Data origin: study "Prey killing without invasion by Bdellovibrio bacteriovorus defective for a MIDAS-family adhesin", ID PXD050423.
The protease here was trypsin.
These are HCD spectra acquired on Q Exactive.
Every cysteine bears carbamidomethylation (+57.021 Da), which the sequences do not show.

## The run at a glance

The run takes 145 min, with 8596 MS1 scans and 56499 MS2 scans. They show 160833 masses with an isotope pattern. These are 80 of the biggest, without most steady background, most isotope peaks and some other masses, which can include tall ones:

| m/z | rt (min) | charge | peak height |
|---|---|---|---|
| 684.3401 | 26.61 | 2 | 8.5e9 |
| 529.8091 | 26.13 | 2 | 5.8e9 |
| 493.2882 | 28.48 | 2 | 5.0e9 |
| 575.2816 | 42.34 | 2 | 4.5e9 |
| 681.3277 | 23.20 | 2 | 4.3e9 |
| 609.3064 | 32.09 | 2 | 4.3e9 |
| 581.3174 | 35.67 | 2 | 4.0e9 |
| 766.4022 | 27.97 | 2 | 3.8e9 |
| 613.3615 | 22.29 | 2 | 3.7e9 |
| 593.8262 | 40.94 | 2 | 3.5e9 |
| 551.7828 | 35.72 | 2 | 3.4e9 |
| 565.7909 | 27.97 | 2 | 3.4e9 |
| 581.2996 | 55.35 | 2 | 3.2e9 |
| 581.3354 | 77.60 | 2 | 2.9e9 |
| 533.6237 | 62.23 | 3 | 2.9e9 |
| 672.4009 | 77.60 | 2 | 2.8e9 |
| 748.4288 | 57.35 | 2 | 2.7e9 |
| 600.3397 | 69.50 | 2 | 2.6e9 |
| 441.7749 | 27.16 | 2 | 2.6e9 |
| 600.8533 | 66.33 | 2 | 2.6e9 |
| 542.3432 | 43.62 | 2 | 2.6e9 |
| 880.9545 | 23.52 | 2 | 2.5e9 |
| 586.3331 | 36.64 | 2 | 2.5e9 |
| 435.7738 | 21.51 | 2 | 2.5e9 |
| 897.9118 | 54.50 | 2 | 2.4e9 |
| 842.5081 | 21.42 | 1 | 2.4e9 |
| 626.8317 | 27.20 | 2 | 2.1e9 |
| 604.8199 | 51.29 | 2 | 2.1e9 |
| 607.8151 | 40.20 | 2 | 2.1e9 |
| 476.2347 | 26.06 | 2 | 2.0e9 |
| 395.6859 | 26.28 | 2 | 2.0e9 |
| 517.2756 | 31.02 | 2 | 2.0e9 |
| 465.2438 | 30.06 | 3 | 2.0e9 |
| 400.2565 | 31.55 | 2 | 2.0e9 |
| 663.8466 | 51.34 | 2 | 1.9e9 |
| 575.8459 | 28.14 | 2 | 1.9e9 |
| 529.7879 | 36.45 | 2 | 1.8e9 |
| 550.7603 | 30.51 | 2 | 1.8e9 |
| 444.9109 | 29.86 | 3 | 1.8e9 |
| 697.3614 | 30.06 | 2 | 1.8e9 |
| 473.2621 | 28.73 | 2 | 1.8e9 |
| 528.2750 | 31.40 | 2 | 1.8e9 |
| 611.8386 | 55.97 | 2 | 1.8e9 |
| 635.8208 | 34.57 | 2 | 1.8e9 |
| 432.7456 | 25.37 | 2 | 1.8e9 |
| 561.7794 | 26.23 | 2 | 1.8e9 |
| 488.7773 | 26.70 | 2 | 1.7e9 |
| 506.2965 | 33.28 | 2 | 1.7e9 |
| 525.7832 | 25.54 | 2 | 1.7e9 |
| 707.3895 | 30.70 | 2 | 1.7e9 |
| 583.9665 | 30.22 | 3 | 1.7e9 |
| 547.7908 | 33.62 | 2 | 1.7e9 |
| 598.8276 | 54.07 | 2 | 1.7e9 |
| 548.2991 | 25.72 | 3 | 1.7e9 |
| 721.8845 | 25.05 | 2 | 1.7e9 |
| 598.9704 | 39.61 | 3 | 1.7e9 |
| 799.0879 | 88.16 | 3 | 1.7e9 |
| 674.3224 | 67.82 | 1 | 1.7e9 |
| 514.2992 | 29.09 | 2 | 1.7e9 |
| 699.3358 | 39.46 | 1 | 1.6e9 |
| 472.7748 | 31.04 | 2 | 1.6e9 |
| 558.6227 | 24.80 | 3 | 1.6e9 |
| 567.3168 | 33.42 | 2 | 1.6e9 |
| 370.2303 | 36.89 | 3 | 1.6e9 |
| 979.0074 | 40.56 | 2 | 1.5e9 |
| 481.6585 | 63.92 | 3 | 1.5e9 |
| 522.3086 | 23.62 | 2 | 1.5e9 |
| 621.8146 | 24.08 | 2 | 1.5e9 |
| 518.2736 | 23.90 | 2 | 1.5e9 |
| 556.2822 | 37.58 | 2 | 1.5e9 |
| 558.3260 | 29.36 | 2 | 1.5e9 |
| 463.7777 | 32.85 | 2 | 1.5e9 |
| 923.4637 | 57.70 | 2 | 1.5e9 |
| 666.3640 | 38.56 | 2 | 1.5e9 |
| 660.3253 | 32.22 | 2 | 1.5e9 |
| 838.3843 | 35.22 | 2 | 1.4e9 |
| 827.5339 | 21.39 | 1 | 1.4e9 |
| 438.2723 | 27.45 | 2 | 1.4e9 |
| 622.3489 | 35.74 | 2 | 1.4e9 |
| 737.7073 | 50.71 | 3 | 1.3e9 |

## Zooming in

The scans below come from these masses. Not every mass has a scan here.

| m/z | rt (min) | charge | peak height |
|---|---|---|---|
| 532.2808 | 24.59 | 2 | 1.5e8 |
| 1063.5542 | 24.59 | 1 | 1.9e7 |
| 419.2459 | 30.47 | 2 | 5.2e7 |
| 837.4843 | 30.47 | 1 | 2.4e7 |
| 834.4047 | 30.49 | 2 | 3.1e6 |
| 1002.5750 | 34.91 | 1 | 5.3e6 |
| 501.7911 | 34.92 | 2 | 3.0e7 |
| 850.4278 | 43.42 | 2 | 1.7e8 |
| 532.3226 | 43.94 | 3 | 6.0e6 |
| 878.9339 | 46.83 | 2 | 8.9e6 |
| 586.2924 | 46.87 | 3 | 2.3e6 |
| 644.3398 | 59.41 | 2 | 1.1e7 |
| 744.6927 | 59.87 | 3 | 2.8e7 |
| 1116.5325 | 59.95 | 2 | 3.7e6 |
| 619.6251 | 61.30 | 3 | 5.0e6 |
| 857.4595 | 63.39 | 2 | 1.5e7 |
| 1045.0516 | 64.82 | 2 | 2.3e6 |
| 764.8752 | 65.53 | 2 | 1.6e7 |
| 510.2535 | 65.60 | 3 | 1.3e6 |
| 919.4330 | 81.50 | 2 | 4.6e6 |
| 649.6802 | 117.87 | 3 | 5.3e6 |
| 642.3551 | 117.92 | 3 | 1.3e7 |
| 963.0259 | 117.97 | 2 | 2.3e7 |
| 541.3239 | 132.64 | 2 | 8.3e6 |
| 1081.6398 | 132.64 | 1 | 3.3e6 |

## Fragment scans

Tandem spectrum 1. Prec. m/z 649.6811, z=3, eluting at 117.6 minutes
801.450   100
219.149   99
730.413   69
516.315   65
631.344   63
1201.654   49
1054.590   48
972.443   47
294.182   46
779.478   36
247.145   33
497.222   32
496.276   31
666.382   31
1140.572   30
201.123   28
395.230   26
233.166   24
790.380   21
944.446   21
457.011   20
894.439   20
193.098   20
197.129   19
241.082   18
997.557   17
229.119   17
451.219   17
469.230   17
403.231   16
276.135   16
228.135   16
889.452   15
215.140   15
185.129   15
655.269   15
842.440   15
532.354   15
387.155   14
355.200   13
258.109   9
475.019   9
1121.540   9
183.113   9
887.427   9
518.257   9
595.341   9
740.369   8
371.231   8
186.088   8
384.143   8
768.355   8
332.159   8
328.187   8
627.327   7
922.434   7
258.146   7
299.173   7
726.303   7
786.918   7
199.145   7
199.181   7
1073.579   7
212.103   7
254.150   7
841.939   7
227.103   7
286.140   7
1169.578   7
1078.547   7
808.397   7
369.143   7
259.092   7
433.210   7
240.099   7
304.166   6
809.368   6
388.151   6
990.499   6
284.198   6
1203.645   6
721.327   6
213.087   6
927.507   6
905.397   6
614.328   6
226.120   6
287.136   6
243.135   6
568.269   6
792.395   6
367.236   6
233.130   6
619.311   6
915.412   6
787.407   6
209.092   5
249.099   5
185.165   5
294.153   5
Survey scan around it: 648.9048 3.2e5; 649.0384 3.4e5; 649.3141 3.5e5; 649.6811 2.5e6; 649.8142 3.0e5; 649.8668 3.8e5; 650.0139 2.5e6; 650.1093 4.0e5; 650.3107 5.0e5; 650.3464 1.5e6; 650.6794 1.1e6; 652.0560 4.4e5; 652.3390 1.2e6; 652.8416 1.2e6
Peptide call: VFQEEIFGPVLAVTTFK with a sodium ion in place of a proton (+21.982 Da); the site is not settled
Est. probability: 90%
Ions assigned:
a2+ 219.15
b2+ 247.15
int GPV 254.15
int VLA 284.20
y2+ 294.18
int GPVL 367.24
y3+ 395.23
y4+ 496.28
y5+ 595.34
b5+ 655.27
y6+ 666.38
b6+ 768.36
y7+ 779.48
y14++ 786.92
y15-H2O++ 841.94
y15-NH3++ 842.44
a7+ 887.43
b7+ 915.41
a8+ 944.45
b8+ 972.44

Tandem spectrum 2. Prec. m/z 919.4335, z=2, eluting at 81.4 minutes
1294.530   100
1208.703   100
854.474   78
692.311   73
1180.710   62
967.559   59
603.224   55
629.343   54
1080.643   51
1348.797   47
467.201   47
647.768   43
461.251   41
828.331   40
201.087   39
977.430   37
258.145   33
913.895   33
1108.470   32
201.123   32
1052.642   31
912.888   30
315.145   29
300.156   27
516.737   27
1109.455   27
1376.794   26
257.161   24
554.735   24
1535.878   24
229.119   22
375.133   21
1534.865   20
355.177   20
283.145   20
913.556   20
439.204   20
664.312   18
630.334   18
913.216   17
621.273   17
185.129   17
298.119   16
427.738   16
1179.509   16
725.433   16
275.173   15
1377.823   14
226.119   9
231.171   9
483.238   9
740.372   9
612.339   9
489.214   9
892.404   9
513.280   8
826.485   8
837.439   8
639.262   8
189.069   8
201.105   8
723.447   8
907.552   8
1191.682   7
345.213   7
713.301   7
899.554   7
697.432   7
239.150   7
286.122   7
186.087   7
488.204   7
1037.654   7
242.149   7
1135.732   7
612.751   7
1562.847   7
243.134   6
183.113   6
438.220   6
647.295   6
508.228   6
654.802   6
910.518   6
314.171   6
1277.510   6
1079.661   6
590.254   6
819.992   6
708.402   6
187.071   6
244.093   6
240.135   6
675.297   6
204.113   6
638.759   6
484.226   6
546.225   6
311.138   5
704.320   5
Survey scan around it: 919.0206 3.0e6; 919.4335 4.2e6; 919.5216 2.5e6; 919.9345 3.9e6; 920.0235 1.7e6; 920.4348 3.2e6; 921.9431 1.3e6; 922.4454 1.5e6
Peptide call: ANSGHPGAPMGMADIAEVL
Est. probability: 99%
Ions assigned:
b2+ 186.09
int PGA 226.12
y2+ 231.17
int PMG 286.12
int ADI 300.16
int IAE 314.17
int GMAD 375.13
a5+ 439.20
b5+ 467.20
b11++ 489.21
b12-NH3++ 546.23
b12++ 554.74
b13++ 590.25
int PMGMAD 603.22
b7+ 621.27
b14-H2O++ 638.76
b14-NH3++ 639.26
b14++ 647.77
a8+ 664.31
b8+ 692.31
b15++ 704.32
b11+ 977.43
b12+ 1108.47
b13+ 1179.51
b14-NH3+ 1277.51
b14+ 1294.53

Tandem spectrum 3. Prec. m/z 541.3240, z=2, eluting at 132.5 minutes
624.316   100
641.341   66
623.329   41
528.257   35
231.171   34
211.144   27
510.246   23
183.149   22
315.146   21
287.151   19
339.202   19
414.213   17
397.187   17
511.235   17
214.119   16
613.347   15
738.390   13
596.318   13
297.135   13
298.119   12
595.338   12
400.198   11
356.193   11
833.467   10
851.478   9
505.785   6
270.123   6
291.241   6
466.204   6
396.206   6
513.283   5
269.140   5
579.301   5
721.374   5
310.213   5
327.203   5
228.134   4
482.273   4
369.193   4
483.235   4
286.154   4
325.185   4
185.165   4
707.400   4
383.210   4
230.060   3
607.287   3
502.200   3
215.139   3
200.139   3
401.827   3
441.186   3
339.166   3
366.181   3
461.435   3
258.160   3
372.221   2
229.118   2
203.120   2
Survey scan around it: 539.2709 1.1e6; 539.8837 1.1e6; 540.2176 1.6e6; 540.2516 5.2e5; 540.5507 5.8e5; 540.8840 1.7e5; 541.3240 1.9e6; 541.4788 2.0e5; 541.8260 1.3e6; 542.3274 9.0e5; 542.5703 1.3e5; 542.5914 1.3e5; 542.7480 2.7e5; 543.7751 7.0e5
Peptide call: QWVNLPLVL
Est. probability: 99%
Ions assigned:
int LP-CO 183.15
int NL-CO 200.14
int LP 211.14
int VN 214.12
int NL 228.13
y2+ 231.17
int WV-CO 258.16
int WV 286.15
a2+ 287.15
b2-H2O+ 297.14
b2-NH3+ 298.12
int PLV 310.21
b2+ 315.15
int NLP 325.19
int VNL 327.20
b3-H2O+ 396.21
b3-NH3+ 397.19
int WVN 400.20
b3+ 414.21
b4-H2O+ 510.25
b4-NH3+ 511.24
int WVNL 513.28
b4+ 528.26
a5+ 613.35
b5-H2O+ 623.33
b5-NH3+ 624.32
b5+ 641.34
b6-NH3+ 721.37
b6+ 738.39
b7-H2O+ 833.47
b7+ 851.48

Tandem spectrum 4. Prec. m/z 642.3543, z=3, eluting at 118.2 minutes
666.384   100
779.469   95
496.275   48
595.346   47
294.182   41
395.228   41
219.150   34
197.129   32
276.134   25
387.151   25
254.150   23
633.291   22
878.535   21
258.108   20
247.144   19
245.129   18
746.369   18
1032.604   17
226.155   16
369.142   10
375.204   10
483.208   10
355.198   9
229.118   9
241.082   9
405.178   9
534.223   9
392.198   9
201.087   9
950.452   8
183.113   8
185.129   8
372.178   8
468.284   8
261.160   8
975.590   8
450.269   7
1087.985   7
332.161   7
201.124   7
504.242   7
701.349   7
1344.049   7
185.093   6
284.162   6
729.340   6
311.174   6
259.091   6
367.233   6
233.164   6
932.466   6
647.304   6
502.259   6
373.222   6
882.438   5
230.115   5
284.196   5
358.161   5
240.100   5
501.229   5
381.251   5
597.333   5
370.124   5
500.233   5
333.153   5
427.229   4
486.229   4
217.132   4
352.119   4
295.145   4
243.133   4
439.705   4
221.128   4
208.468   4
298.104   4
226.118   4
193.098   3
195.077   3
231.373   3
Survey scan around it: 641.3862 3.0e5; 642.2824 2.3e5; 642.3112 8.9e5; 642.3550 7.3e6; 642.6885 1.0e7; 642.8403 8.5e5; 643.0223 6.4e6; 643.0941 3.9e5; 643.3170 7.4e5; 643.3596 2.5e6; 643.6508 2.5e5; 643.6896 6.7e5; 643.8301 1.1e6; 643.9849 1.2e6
Compared with scan 1, the neutral mass is about 21.98 Da lighter. The peaks in common include that scan's b2+, y2+, y3+, y4+, y5+, y6+ and y7+. Moved by the same mass: that scan's b5+ to 633.29, b6+ to 746.37, b8+ to 950.45.
Peptide call: VFQEEIFGPVLAVTTFK
Est. probability: 99%
Ions assigned:
int VT-H2O 183.11
int LA 185.13
int PV 197.13
int VT 201.12
a2+ 219.15
int QE-CO 230.12
int IF-CO 233.16
int QE-H2O 240.10
int EE-H2O 241.08
int EI 243.13
b2+ 247.14
int GPV 254.15
int QE 258.11
int EE 259.09
int IF 261.16
int FQ 276.13
int VLA 284.20
y2+ 294.18
int GPVL 367.23
int QEE-H2O 369.14
int EEI 372.18
b3+ 375.20
int PVLA 381.25
int QEE 387.15
y3+ 395.23
int FQE 405.18
b4-H2O+ 486.23
y4+ 496.28
int QEEI 500.23
b4+ 504.24
int FQEE 534.22
y5+ 595.35
b5+ 633.29
y6+ 666.38
b6-NH3+ 729.34
b6+ 746.37
y7+ 779.47
y8+ 878.54
b8-H2O+ 932.47
b8+ 950.45
y9+ 975.59
y10+ 1032.60

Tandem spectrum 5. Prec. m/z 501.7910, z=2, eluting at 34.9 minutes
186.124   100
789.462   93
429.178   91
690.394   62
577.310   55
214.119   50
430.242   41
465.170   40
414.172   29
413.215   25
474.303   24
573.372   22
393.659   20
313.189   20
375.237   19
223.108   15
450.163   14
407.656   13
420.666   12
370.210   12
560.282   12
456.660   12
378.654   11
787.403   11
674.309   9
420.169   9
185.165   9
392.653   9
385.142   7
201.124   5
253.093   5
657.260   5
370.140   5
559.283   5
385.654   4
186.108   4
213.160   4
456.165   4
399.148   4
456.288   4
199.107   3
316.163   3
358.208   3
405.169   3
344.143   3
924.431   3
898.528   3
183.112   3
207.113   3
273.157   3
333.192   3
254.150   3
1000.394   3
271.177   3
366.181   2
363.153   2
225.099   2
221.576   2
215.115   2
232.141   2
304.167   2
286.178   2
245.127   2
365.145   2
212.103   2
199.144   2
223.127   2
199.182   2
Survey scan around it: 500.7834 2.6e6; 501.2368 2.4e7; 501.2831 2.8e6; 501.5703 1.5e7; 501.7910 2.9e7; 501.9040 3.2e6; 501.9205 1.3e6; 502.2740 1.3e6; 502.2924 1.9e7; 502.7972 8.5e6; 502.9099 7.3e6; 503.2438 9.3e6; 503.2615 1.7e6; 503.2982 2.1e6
Peptide call: NVVIFPTGR
Est. probability: 99%
Ions assigned:
int VI-CO 185.17
a2+ 186.12
int PT 199.11
int VV 199.14
y4-NH3++ 207.11
int VI 213.16
b2+ 214.12
y2-NH3+ 215.12
y2+ 232.14
int FP 245.13
b3+ 313.19
y3-NH3+ 316.16
y3+ 333.19
y4-NH3+ 413.22
y4+ 430.24
y5-NH3+ 560.28
y5+ 577.31
y6+ 690.39
y7+ 789.46

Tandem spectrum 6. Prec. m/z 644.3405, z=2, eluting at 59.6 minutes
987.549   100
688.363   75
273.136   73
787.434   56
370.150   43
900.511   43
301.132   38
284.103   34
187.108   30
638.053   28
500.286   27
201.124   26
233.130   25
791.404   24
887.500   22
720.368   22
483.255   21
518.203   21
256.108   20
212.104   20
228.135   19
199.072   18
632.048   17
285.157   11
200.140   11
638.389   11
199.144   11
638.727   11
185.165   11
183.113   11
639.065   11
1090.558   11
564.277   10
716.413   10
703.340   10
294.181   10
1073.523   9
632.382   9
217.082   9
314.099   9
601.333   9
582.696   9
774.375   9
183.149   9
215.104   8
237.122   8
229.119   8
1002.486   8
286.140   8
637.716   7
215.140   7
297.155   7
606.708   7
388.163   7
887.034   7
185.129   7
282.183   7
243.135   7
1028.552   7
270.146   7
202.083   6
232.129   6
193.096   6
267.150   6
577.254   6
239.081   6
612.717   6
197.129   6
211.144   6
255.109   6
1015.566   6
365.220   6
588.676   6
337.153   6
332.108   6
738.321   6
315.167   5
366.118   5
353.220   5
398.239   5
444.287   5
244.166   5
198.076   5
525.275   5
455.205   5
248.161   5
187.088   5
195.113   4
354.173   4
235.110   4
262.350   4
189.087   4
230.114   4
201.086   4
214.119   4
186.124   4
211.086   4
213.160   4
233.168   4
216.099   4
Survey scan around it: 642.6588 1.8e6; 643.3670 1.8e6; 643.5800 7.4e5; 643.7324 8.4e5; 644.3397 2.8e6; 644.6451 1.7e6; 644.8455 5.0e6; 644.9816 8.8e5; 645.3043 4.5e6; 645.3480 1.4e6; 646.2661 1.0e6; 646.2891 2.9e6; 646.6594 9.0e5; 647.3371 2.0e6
Peptide call: NWSLVSTPLDR
Est. probability: 99%
Ions assigned:
a2+ 273.14
b2-NH3+ 284.10
int STP 286.14
b2+ 301.13
b3-H2O+ 370.15
b3+ 388.16
y4-NH3+ 483.26
y4+ 500.29
y5+ 601.33
y6+ 688.36
y7+ 787.43
y8+ 900.51
y9+ 987.55

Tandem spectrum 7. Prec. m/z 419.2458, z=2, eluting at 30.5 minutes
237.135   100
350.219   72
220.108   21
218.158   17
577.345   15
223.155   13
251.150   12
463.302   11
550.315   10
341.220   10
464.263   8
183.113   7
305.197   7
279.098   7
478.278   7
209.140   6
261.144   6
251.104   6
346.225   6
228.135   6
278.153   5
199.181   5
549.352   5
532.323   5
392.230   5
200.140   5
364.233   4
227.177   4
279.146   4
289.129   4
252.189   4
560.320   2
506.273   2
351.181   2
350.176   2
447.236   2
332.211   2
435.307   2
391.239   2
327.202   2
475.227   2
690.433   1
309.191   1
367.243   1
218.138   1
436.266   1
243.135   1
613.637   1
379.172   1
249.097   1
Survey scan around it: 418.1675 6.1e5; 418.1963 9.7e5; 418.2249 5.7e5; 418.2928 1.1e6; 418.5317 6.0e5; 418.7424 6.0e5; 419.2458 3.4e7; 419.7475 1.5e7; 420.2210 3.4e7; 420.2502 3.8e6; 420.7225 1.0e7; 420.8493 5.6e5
Peptide call: VHIINLE
Est. probability: 95%
Ions assigned:
int II-CO 199.18
int IN-CO 200.14
a2+ 209.14
int HI-CO 223.16
int II 227.18
int IN 228.14
b2+ 237.14
y2-H2O+ 243.14
int HI 251.15
y2+ 261.14
b3-H2O+ 332.21
int IIN 341.22
b3+ 350.22
int HII 364.23
a4+ 435.31
b4+ 463.30
int HIIN 478.28
a5+ 549.35
b5-NH3+ 560.32
b5+ 577.35
b6+ 690.43

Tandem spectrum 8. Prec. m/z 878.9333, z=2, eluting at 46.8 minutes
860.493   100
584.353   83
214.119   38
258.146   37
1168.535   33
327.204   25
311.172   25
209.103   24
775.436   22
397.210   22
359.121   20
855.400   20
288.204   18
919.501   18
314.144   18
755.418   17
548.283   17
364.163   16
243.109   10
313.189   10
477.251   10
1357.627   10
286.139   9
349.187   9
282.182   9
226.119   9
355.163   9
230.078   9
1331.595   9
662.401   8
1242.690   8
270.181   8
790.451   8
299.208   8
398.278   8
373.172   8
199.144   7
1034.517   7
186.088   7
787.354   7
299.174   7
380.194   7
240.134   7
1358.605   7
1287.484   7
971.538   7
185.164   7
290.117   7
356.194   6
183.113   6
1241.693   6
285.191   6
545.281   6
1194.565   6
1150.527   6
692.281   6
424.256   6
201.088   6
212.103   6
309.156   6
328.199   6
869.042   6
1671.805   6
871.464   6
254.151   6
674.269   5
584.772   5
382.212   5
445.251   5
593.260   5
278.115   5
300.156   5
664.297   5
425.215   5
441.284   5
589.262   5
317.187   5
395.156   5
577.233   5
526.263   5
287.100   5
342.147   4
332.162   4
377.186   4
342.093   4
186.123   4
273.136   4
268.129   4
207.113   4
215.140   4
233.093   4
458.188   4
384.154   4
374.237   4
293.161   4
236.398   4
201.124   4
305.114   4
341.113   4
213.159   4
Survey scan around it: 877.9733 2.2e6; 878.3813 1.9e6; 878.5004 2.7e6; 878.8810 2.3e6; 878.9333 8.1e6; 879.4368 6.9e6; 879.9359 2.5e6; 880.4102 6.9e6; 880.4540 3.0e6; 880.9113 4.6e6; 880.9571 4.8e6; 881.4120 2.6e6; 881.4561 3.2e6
Peptide call: GGVIVYPTDSGYALGCK
Est. probability: 99%
Ions assigned:
a3+ 186.12
b3+ 214.12
y2-NH3+ 290.12
a4+ 299.21
b4+ 327.20
y3+ 364.16
y4+ 477.25
y5+ 548.28
y11++ 584.77
y8+ 855.40
y11-H2O+ 1150.53
y11+ 1168.54
y12+ 1331.60

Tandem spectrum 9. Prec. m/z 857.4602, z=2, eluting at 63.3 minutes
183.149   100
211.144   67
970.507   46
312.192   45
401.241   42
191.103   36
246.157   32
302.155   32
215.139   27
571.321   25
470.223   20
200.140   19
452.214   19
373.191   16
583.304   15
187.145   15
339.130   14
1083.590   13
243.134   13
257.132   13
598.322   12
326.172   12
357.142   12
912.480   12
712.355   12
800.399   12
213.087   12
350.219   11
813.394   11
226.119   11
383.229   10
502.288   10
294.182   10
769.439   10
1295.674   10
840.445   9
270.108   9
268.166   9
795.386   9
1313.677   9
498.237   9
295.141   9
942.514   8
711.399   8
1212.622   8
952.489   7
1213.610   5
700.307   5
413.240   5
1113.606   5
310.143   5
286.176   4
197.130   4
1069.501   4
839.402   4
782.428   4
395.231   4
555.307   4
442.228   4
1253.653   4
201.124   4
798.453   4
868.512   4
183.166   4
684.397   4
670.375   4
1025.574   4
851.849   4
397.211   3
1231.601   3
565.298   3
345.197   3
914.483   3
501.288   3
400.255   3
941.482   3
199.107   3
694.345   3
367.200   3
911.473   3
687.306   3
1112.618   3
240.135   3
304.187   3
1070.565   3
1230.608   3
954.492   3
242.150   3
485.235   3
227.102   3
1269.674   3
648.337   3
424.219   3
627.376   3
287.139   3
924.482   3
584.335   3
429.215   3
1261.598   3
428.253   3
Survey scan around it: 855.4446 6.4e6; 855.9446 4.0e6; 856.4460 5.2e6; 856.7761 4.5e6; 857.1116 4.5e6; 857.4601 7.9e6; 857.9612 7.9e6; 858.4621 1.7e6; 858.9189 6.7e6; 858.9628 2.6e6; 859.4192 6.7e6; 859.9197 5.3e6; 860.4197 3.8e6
Peptide call: GLMAKPDGSIIETPITA
Est. probability: 99%
Ions assigned:
y2+ 191.10
int PDG 270.11
y3-H2O+ 286.18
int TPI-H2O 294.18
b3+ 302.16
y3+ 304.19
int TPI 312.19
a4+ 345.20
int PDGS 357.14
b4+ 373.19
y4-H2O+ 383.23
y4+ 401.24
int TPIT 413.24
b9++ 429.22
int PDGSI 470.22
b5+ 501.29
y5+ 502.29
b13-H2O++ 648.34
b9-H2O+ 839.40
a10+ 942.51
b10-H2O+ 952.49
b10+ 970.51
b11+ 1083.59
b12+ 1212.62
b13-H2O+ 1295.67
b13+ 1313.68

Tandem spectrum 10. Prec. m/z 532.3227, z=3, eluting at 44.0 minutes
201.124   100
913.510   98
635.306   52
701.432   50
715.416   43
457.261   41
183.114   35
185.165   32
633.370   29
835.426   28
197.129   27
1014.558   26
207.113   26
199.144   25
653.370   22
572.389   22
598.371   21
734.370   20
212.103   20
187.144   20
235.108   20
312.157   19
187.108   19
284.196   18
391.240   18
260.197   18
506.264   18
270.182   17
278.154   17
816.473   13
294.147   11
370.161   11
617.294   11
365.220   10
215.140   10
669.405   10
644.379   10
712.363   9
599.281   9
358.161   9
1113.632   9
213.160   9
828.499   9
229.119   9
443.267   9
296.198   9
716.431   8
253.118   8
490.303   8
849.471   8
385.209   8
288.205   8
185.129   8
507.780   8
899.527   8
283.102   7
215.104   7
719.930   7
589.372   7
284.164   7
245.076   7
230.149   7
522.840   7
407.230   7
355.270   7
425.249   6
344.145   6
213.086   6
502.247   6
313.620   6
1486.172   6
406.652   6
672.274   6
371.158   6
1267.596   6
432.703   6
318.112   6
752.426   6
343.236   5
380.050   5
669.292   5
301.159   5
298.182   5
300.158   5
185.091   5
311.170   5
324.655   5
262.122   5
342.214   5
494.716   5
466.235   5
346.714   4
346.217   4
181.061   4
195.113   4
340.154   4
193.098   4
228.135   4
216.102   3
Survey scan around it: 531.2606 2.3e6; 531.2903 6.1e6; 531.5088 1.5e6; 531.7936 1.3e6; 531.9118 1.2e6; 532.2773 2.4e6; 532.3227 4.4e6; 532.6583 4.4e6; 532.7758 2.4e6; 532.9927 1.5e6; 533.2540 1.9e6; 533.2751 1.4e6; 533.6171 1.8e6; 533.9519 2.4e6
Peptide call: VVLGLVTPDEGVIKR
Est. probability: 99%
Ions assigned:
b2+ 199.14
int VLG 270.18
int LGL 284.20
y6-H2O++ 342.21
y8++ 457.26
y9++ 507.78
y5+ 572.39
y12-H2O++ 633.37
y6+ 701.43
y8+ 913.51
y9+ 1014.56
y10+ 1113.63

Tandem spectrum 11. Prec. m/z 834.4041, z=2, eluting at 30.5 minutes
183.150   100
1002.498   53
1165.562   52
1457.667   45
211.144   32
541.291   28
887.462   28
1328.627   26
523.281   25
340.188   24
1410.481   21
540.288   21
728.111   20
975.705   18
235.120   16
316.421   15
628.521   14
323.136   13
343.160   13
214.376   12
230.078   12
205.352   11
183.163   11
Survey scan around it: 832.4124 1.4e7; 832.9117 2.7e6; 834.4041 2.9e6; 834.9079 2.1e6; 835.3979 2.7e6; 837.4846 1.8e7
Peptide call: PLEYYDNNVNGTLR
Est. probability: 90%
Ions assigned:
a2+ 183.15
b2+ 211.14
int DN 230.08
b3+ 340.19
y9+ 1002.50
y10+ 1165.56
y11+ 1328.63
y12+ 1457.67

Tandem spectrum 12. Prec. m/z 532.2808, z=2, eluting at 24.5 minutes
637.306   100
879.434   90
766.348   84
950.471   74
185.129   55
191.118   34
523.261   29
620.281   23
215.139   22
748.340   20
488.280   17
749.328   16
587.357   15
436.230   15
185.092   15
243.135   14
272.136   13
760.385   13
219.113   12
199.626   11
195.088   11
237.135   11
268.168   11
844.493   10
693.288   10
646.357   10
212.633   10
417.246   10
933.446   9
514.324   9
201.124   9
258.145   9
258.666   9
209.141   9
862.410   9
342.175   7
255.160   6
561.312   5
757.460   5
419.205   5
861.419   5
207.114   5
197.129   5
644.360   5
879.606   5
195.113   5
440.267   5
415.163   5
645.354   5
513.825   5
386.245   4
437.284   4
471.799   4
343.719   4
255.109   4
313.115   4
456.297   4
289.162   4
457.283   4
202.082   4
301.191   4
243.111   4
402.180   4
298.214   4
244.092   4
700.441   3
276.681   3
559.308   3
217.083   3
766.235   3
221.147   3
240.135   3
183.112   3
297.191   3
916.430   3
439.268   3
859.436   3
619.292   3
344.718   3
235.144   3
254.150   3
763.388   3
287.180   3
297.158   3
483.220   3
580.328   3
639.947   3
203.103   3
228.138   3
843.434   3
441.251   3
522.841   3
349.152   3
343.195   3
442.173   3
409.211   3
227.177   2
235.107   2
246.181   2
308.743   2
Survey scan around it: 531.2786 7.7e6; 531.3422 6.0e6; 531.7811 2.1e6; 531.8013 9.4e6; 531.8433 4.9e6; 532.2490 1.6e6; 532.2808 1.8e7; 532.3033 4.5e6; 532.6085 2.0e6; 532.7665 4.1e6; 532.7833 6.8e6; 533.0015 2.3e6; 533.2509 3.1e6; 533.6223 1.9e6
Peptide call: IALENSFNR
Est. probability: 99%
Ions assigned:
b2+ 185.13
int NS 202.08
int SF-CO 207.11
int LE-CO 215.14
int SF 235.11
int LE 243.14
int EN 244.09
y2-NH3+ 272.14
y2+ 289.16
b3+ 298.21
int NSF 349.15
y3-NH3+ 419.21
y3+ 436.23
y4+ 523.26
y5-H2O+ 619.29
y5-NH3+ 620.28
y5+ 637.31
y6-H2O+ 748.34
y6-NH3+ 749.33
y6+ 766.35
y7-H2O+ 861.42
y7-NH3+ 862.41
y7+ 879.43
y8-NH3+ 933.45
y8+ 950.47

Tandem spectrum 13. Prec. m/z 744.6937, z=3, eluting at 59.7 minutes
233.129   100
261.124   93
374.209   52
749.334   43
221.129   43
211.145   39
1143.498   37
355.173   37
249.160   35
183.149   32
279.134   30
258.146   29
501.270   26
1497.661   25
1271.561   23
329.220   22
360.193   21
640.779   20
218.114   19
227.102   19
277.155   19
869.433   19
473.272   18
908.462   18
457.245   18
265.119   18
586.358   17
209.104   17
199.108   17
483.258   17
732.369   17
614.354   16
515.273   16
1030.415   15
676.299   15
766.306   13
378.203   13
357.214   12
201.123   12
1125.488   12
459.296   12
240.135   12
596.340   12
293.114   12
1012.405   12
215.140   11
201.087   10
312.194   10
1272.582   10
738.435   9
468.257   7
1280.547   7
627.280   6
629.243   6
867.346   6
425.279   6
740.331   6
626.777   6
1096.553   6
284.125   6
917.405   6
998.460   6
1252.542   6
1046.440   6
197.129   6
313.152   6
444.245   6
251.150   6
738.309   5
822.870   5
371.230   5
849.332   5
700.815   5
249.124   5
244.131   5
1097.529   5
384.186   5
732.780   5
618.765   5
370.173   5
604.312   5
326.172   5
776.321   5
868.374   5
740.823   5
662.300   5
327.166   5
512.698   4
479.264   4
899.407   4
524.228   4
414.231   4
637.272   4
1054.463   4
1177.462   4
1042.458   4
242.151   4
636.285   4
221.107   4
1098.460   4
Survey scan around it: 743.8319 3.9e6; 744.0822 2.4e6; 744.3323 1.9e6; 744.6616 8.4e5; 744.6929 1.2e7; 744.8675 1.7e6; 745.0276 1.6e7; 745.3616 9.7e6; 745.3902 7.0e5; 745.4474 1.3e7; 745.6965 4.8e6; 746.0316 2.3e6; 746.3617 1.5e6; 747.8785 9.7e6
Peptide call: LPYITFPEGSEEHTYLHAQ
Est. probability: 99%
Ions assigned:
a2+ 183.15
y2-NH3+ 201.09
b2+ 211.15
y2+ 218.11
int PEG 284.13
y3+ 355.17
int YIT-H2O 360.19
b3+ 374.21
int YIT 378.20
y4+ 468.26
y11-H2O++ 627.28
int PEGSEE 629.24
y11++ 636.29
y12++ 700.82
y6+ 732.37
y13-H2O++ 740.33
y13-NH3++ 740.82
y13++ 749.33
y14++ 822.87
y7+ 869.43
y11+ 1271.56
y13+ 1497.66

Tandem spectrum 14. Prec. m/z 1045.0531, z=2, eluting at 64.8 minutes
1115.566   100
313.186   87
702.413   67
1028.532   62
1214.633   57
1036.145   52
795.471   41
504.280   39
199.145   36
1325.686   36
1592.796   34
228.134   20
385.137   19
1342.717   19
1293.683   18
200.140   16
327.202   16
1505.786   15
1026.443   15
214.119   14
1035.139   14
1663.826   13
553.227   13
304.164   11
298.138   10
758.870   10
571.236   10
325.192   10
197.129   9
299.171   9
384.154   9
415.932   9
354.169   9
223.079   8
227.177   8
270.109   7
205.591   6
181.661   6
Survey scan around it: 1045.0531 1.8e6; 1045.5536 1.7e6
Peptide call: VVNIASYQVSPNDVVSIRE
Est. probability: 99%
Ions assigned:
b2+ 199.15
int NI-CO 200.14
int VN 214.12
int NI 228.13
int NIA 299.17
y2+ 304.16
b3+ 313.19
int VNI 327.20
y4+ 504.28
y6+ 702.41
y9+ 1028.53
y10+ 1115.57
y11+ 1214.63
y12-NH3+ 1325.69
y12+ 1342.72
y13+ 1505.79
y14+ 1592.80
y15+ 1663.83

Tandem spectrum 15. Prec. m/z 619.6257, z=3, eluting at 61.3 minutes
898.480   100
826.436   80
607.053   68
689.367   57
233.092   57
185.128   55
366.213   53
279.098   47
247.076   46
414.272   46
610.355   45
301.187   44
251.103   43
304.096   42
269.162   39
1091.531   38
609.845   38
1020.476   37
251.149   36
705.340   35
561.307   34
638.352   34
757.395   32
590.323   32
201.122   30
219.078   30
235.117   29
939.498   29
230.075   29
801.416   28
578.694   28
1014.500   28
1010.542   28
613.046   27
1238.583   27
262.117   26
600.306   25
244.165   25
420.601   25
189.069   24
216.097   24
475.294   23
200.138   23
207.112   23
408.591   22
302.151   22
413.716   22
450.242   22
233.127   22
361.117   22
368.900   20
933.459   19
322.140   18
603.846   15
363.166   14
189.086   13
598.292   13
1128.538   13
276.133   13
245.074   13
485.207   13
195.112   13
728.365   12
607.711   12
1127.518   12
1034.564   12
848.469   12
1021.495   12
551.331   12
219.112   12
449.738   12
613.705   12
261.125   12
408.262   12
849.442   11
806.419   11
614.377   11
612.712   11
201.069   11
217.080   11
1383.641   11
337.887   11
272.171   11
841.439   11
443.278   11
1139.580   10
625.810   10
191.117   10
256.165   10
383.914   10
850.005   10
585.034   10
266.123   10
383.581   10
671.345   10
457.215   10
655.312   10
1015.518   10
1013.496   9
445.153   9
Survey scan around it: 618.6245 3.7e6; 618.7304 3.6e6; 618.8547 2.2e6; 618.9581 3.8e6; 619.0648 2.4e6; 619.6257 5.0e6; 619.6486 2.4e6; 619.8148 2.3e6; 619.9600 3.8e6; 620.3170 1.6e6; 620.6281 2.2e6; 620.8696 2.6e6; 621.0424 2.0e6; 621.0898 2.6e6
Peptide call: MDNIDEEALHQIWSR
Est. probability: 99%
Ions assigned:
a2+ 219.08
b2+ 247.08
b3+ 361.12
y6++ 413.72
y4+ 561.31
y10-H2O++ 625.81
y5-H2O+ 671.35
y5+ 689.37
y6+ 826.44
y7+ 939.50
y8+ 1010.54
y9+ 1139.58
y11+ 1383.64

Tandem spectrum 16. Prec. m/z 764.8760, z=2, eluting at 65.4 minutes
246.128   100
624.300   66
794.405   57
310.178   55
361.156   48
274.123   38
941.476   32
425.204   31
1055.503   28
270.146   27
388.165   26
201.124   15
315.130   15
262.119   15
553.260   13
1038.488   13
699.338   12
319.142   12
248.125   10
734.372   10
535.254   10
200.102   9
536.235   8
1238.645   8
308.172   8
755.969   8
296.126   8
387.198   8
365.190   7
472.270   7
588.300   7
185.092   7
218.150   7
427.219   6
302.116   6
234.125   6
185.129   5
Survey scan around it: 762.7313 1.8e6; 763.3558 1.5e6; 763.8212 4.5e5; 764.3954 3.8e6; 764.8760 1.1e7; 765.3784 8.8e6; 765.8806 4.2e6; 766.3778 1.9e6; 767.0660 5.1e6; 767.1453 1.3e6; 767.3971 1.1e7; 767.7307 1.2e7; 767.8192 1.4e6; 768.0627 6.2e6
Peptide call: SICLNFGIAQDYK
Est. probability: 99%
Ions assigned:
int IA 185.13
int AQ 200.10
b2+ 201.12
int NF-CO 234.13
int IC-CO 246.13
int NF 262.12
int IC 274.12
y2+ 310.18
int AQD 315.13
int NFG 319.14
b3+ 361.16
int CLN 388.17
y3+ 425.20
y4-H2O+ 535.25
y4-NH3+ 536.24
y4+ 553.26
y5+ 624.30
y7+ 794.41
y8+ 941.48
y9-NH3+ 1038.49

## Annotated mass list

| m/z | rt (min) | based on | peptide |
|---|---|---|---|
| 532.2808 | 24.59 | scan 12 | IALENSFNR |
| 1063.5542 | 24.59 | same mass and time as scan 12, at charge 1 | IALENSFNR |
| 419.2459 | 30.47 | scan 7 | VHIINLE |
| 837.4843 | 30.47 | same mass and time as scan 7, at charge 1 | VHIINLE |
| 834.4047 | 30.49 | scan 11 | PLEYYDNNVNGTLR |
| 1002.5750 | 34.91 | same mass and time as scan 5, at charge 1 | NVVIFPTGR |
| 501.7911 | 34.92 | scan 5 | NVVIFPTGR |
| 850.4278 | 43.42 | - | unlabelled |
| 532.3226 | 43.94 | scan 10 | VVLGLVTPDEGVIKR |
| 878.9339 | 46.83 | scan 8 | GGVIVYPTDSGYALGCK |
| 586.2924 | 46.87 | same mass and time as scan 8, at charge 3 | GGVIVYPTDSGYALGCK |
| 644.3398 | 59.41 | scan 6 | NWSLVSTPLDR |
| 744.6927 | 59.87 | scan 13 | LPYITFPEGSEEHTYLHAQ |
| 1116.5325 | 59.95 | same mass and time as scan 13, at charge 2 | LPYITFPEGSEEHTYLHAQ |
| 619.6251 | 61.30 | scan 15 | MDNIDEEALHQIWSR |
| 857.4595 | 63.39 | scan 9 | GLMAKPDGSIIETPITA |
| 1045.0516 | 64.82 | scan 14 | VVNIASYQVSPNDVVSIRE |
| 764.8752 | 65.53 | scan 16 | SICLNFGIAQDYK |
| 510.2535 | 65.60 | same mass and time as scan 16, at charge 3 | SICLNFGIAQDYK |
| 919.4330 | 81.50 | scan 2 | ANSGHPGAPMGMADIAEVL |
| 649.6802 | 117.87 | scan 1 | VFQEEIFGPVLAVTTFK plus a sodium ion in place of a proton (+21.982 Da), site not determined |
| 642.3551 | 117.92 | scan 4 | VFQEEIFGPVLAVTTFK |
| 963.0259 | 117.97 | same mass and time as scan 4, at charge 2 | VFQEEIFGPVLAVTTFK |
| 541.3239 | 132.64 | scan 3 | QWVNLPLVL |
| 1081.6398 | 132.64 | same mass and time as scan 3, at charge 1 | QWVNLPLVL |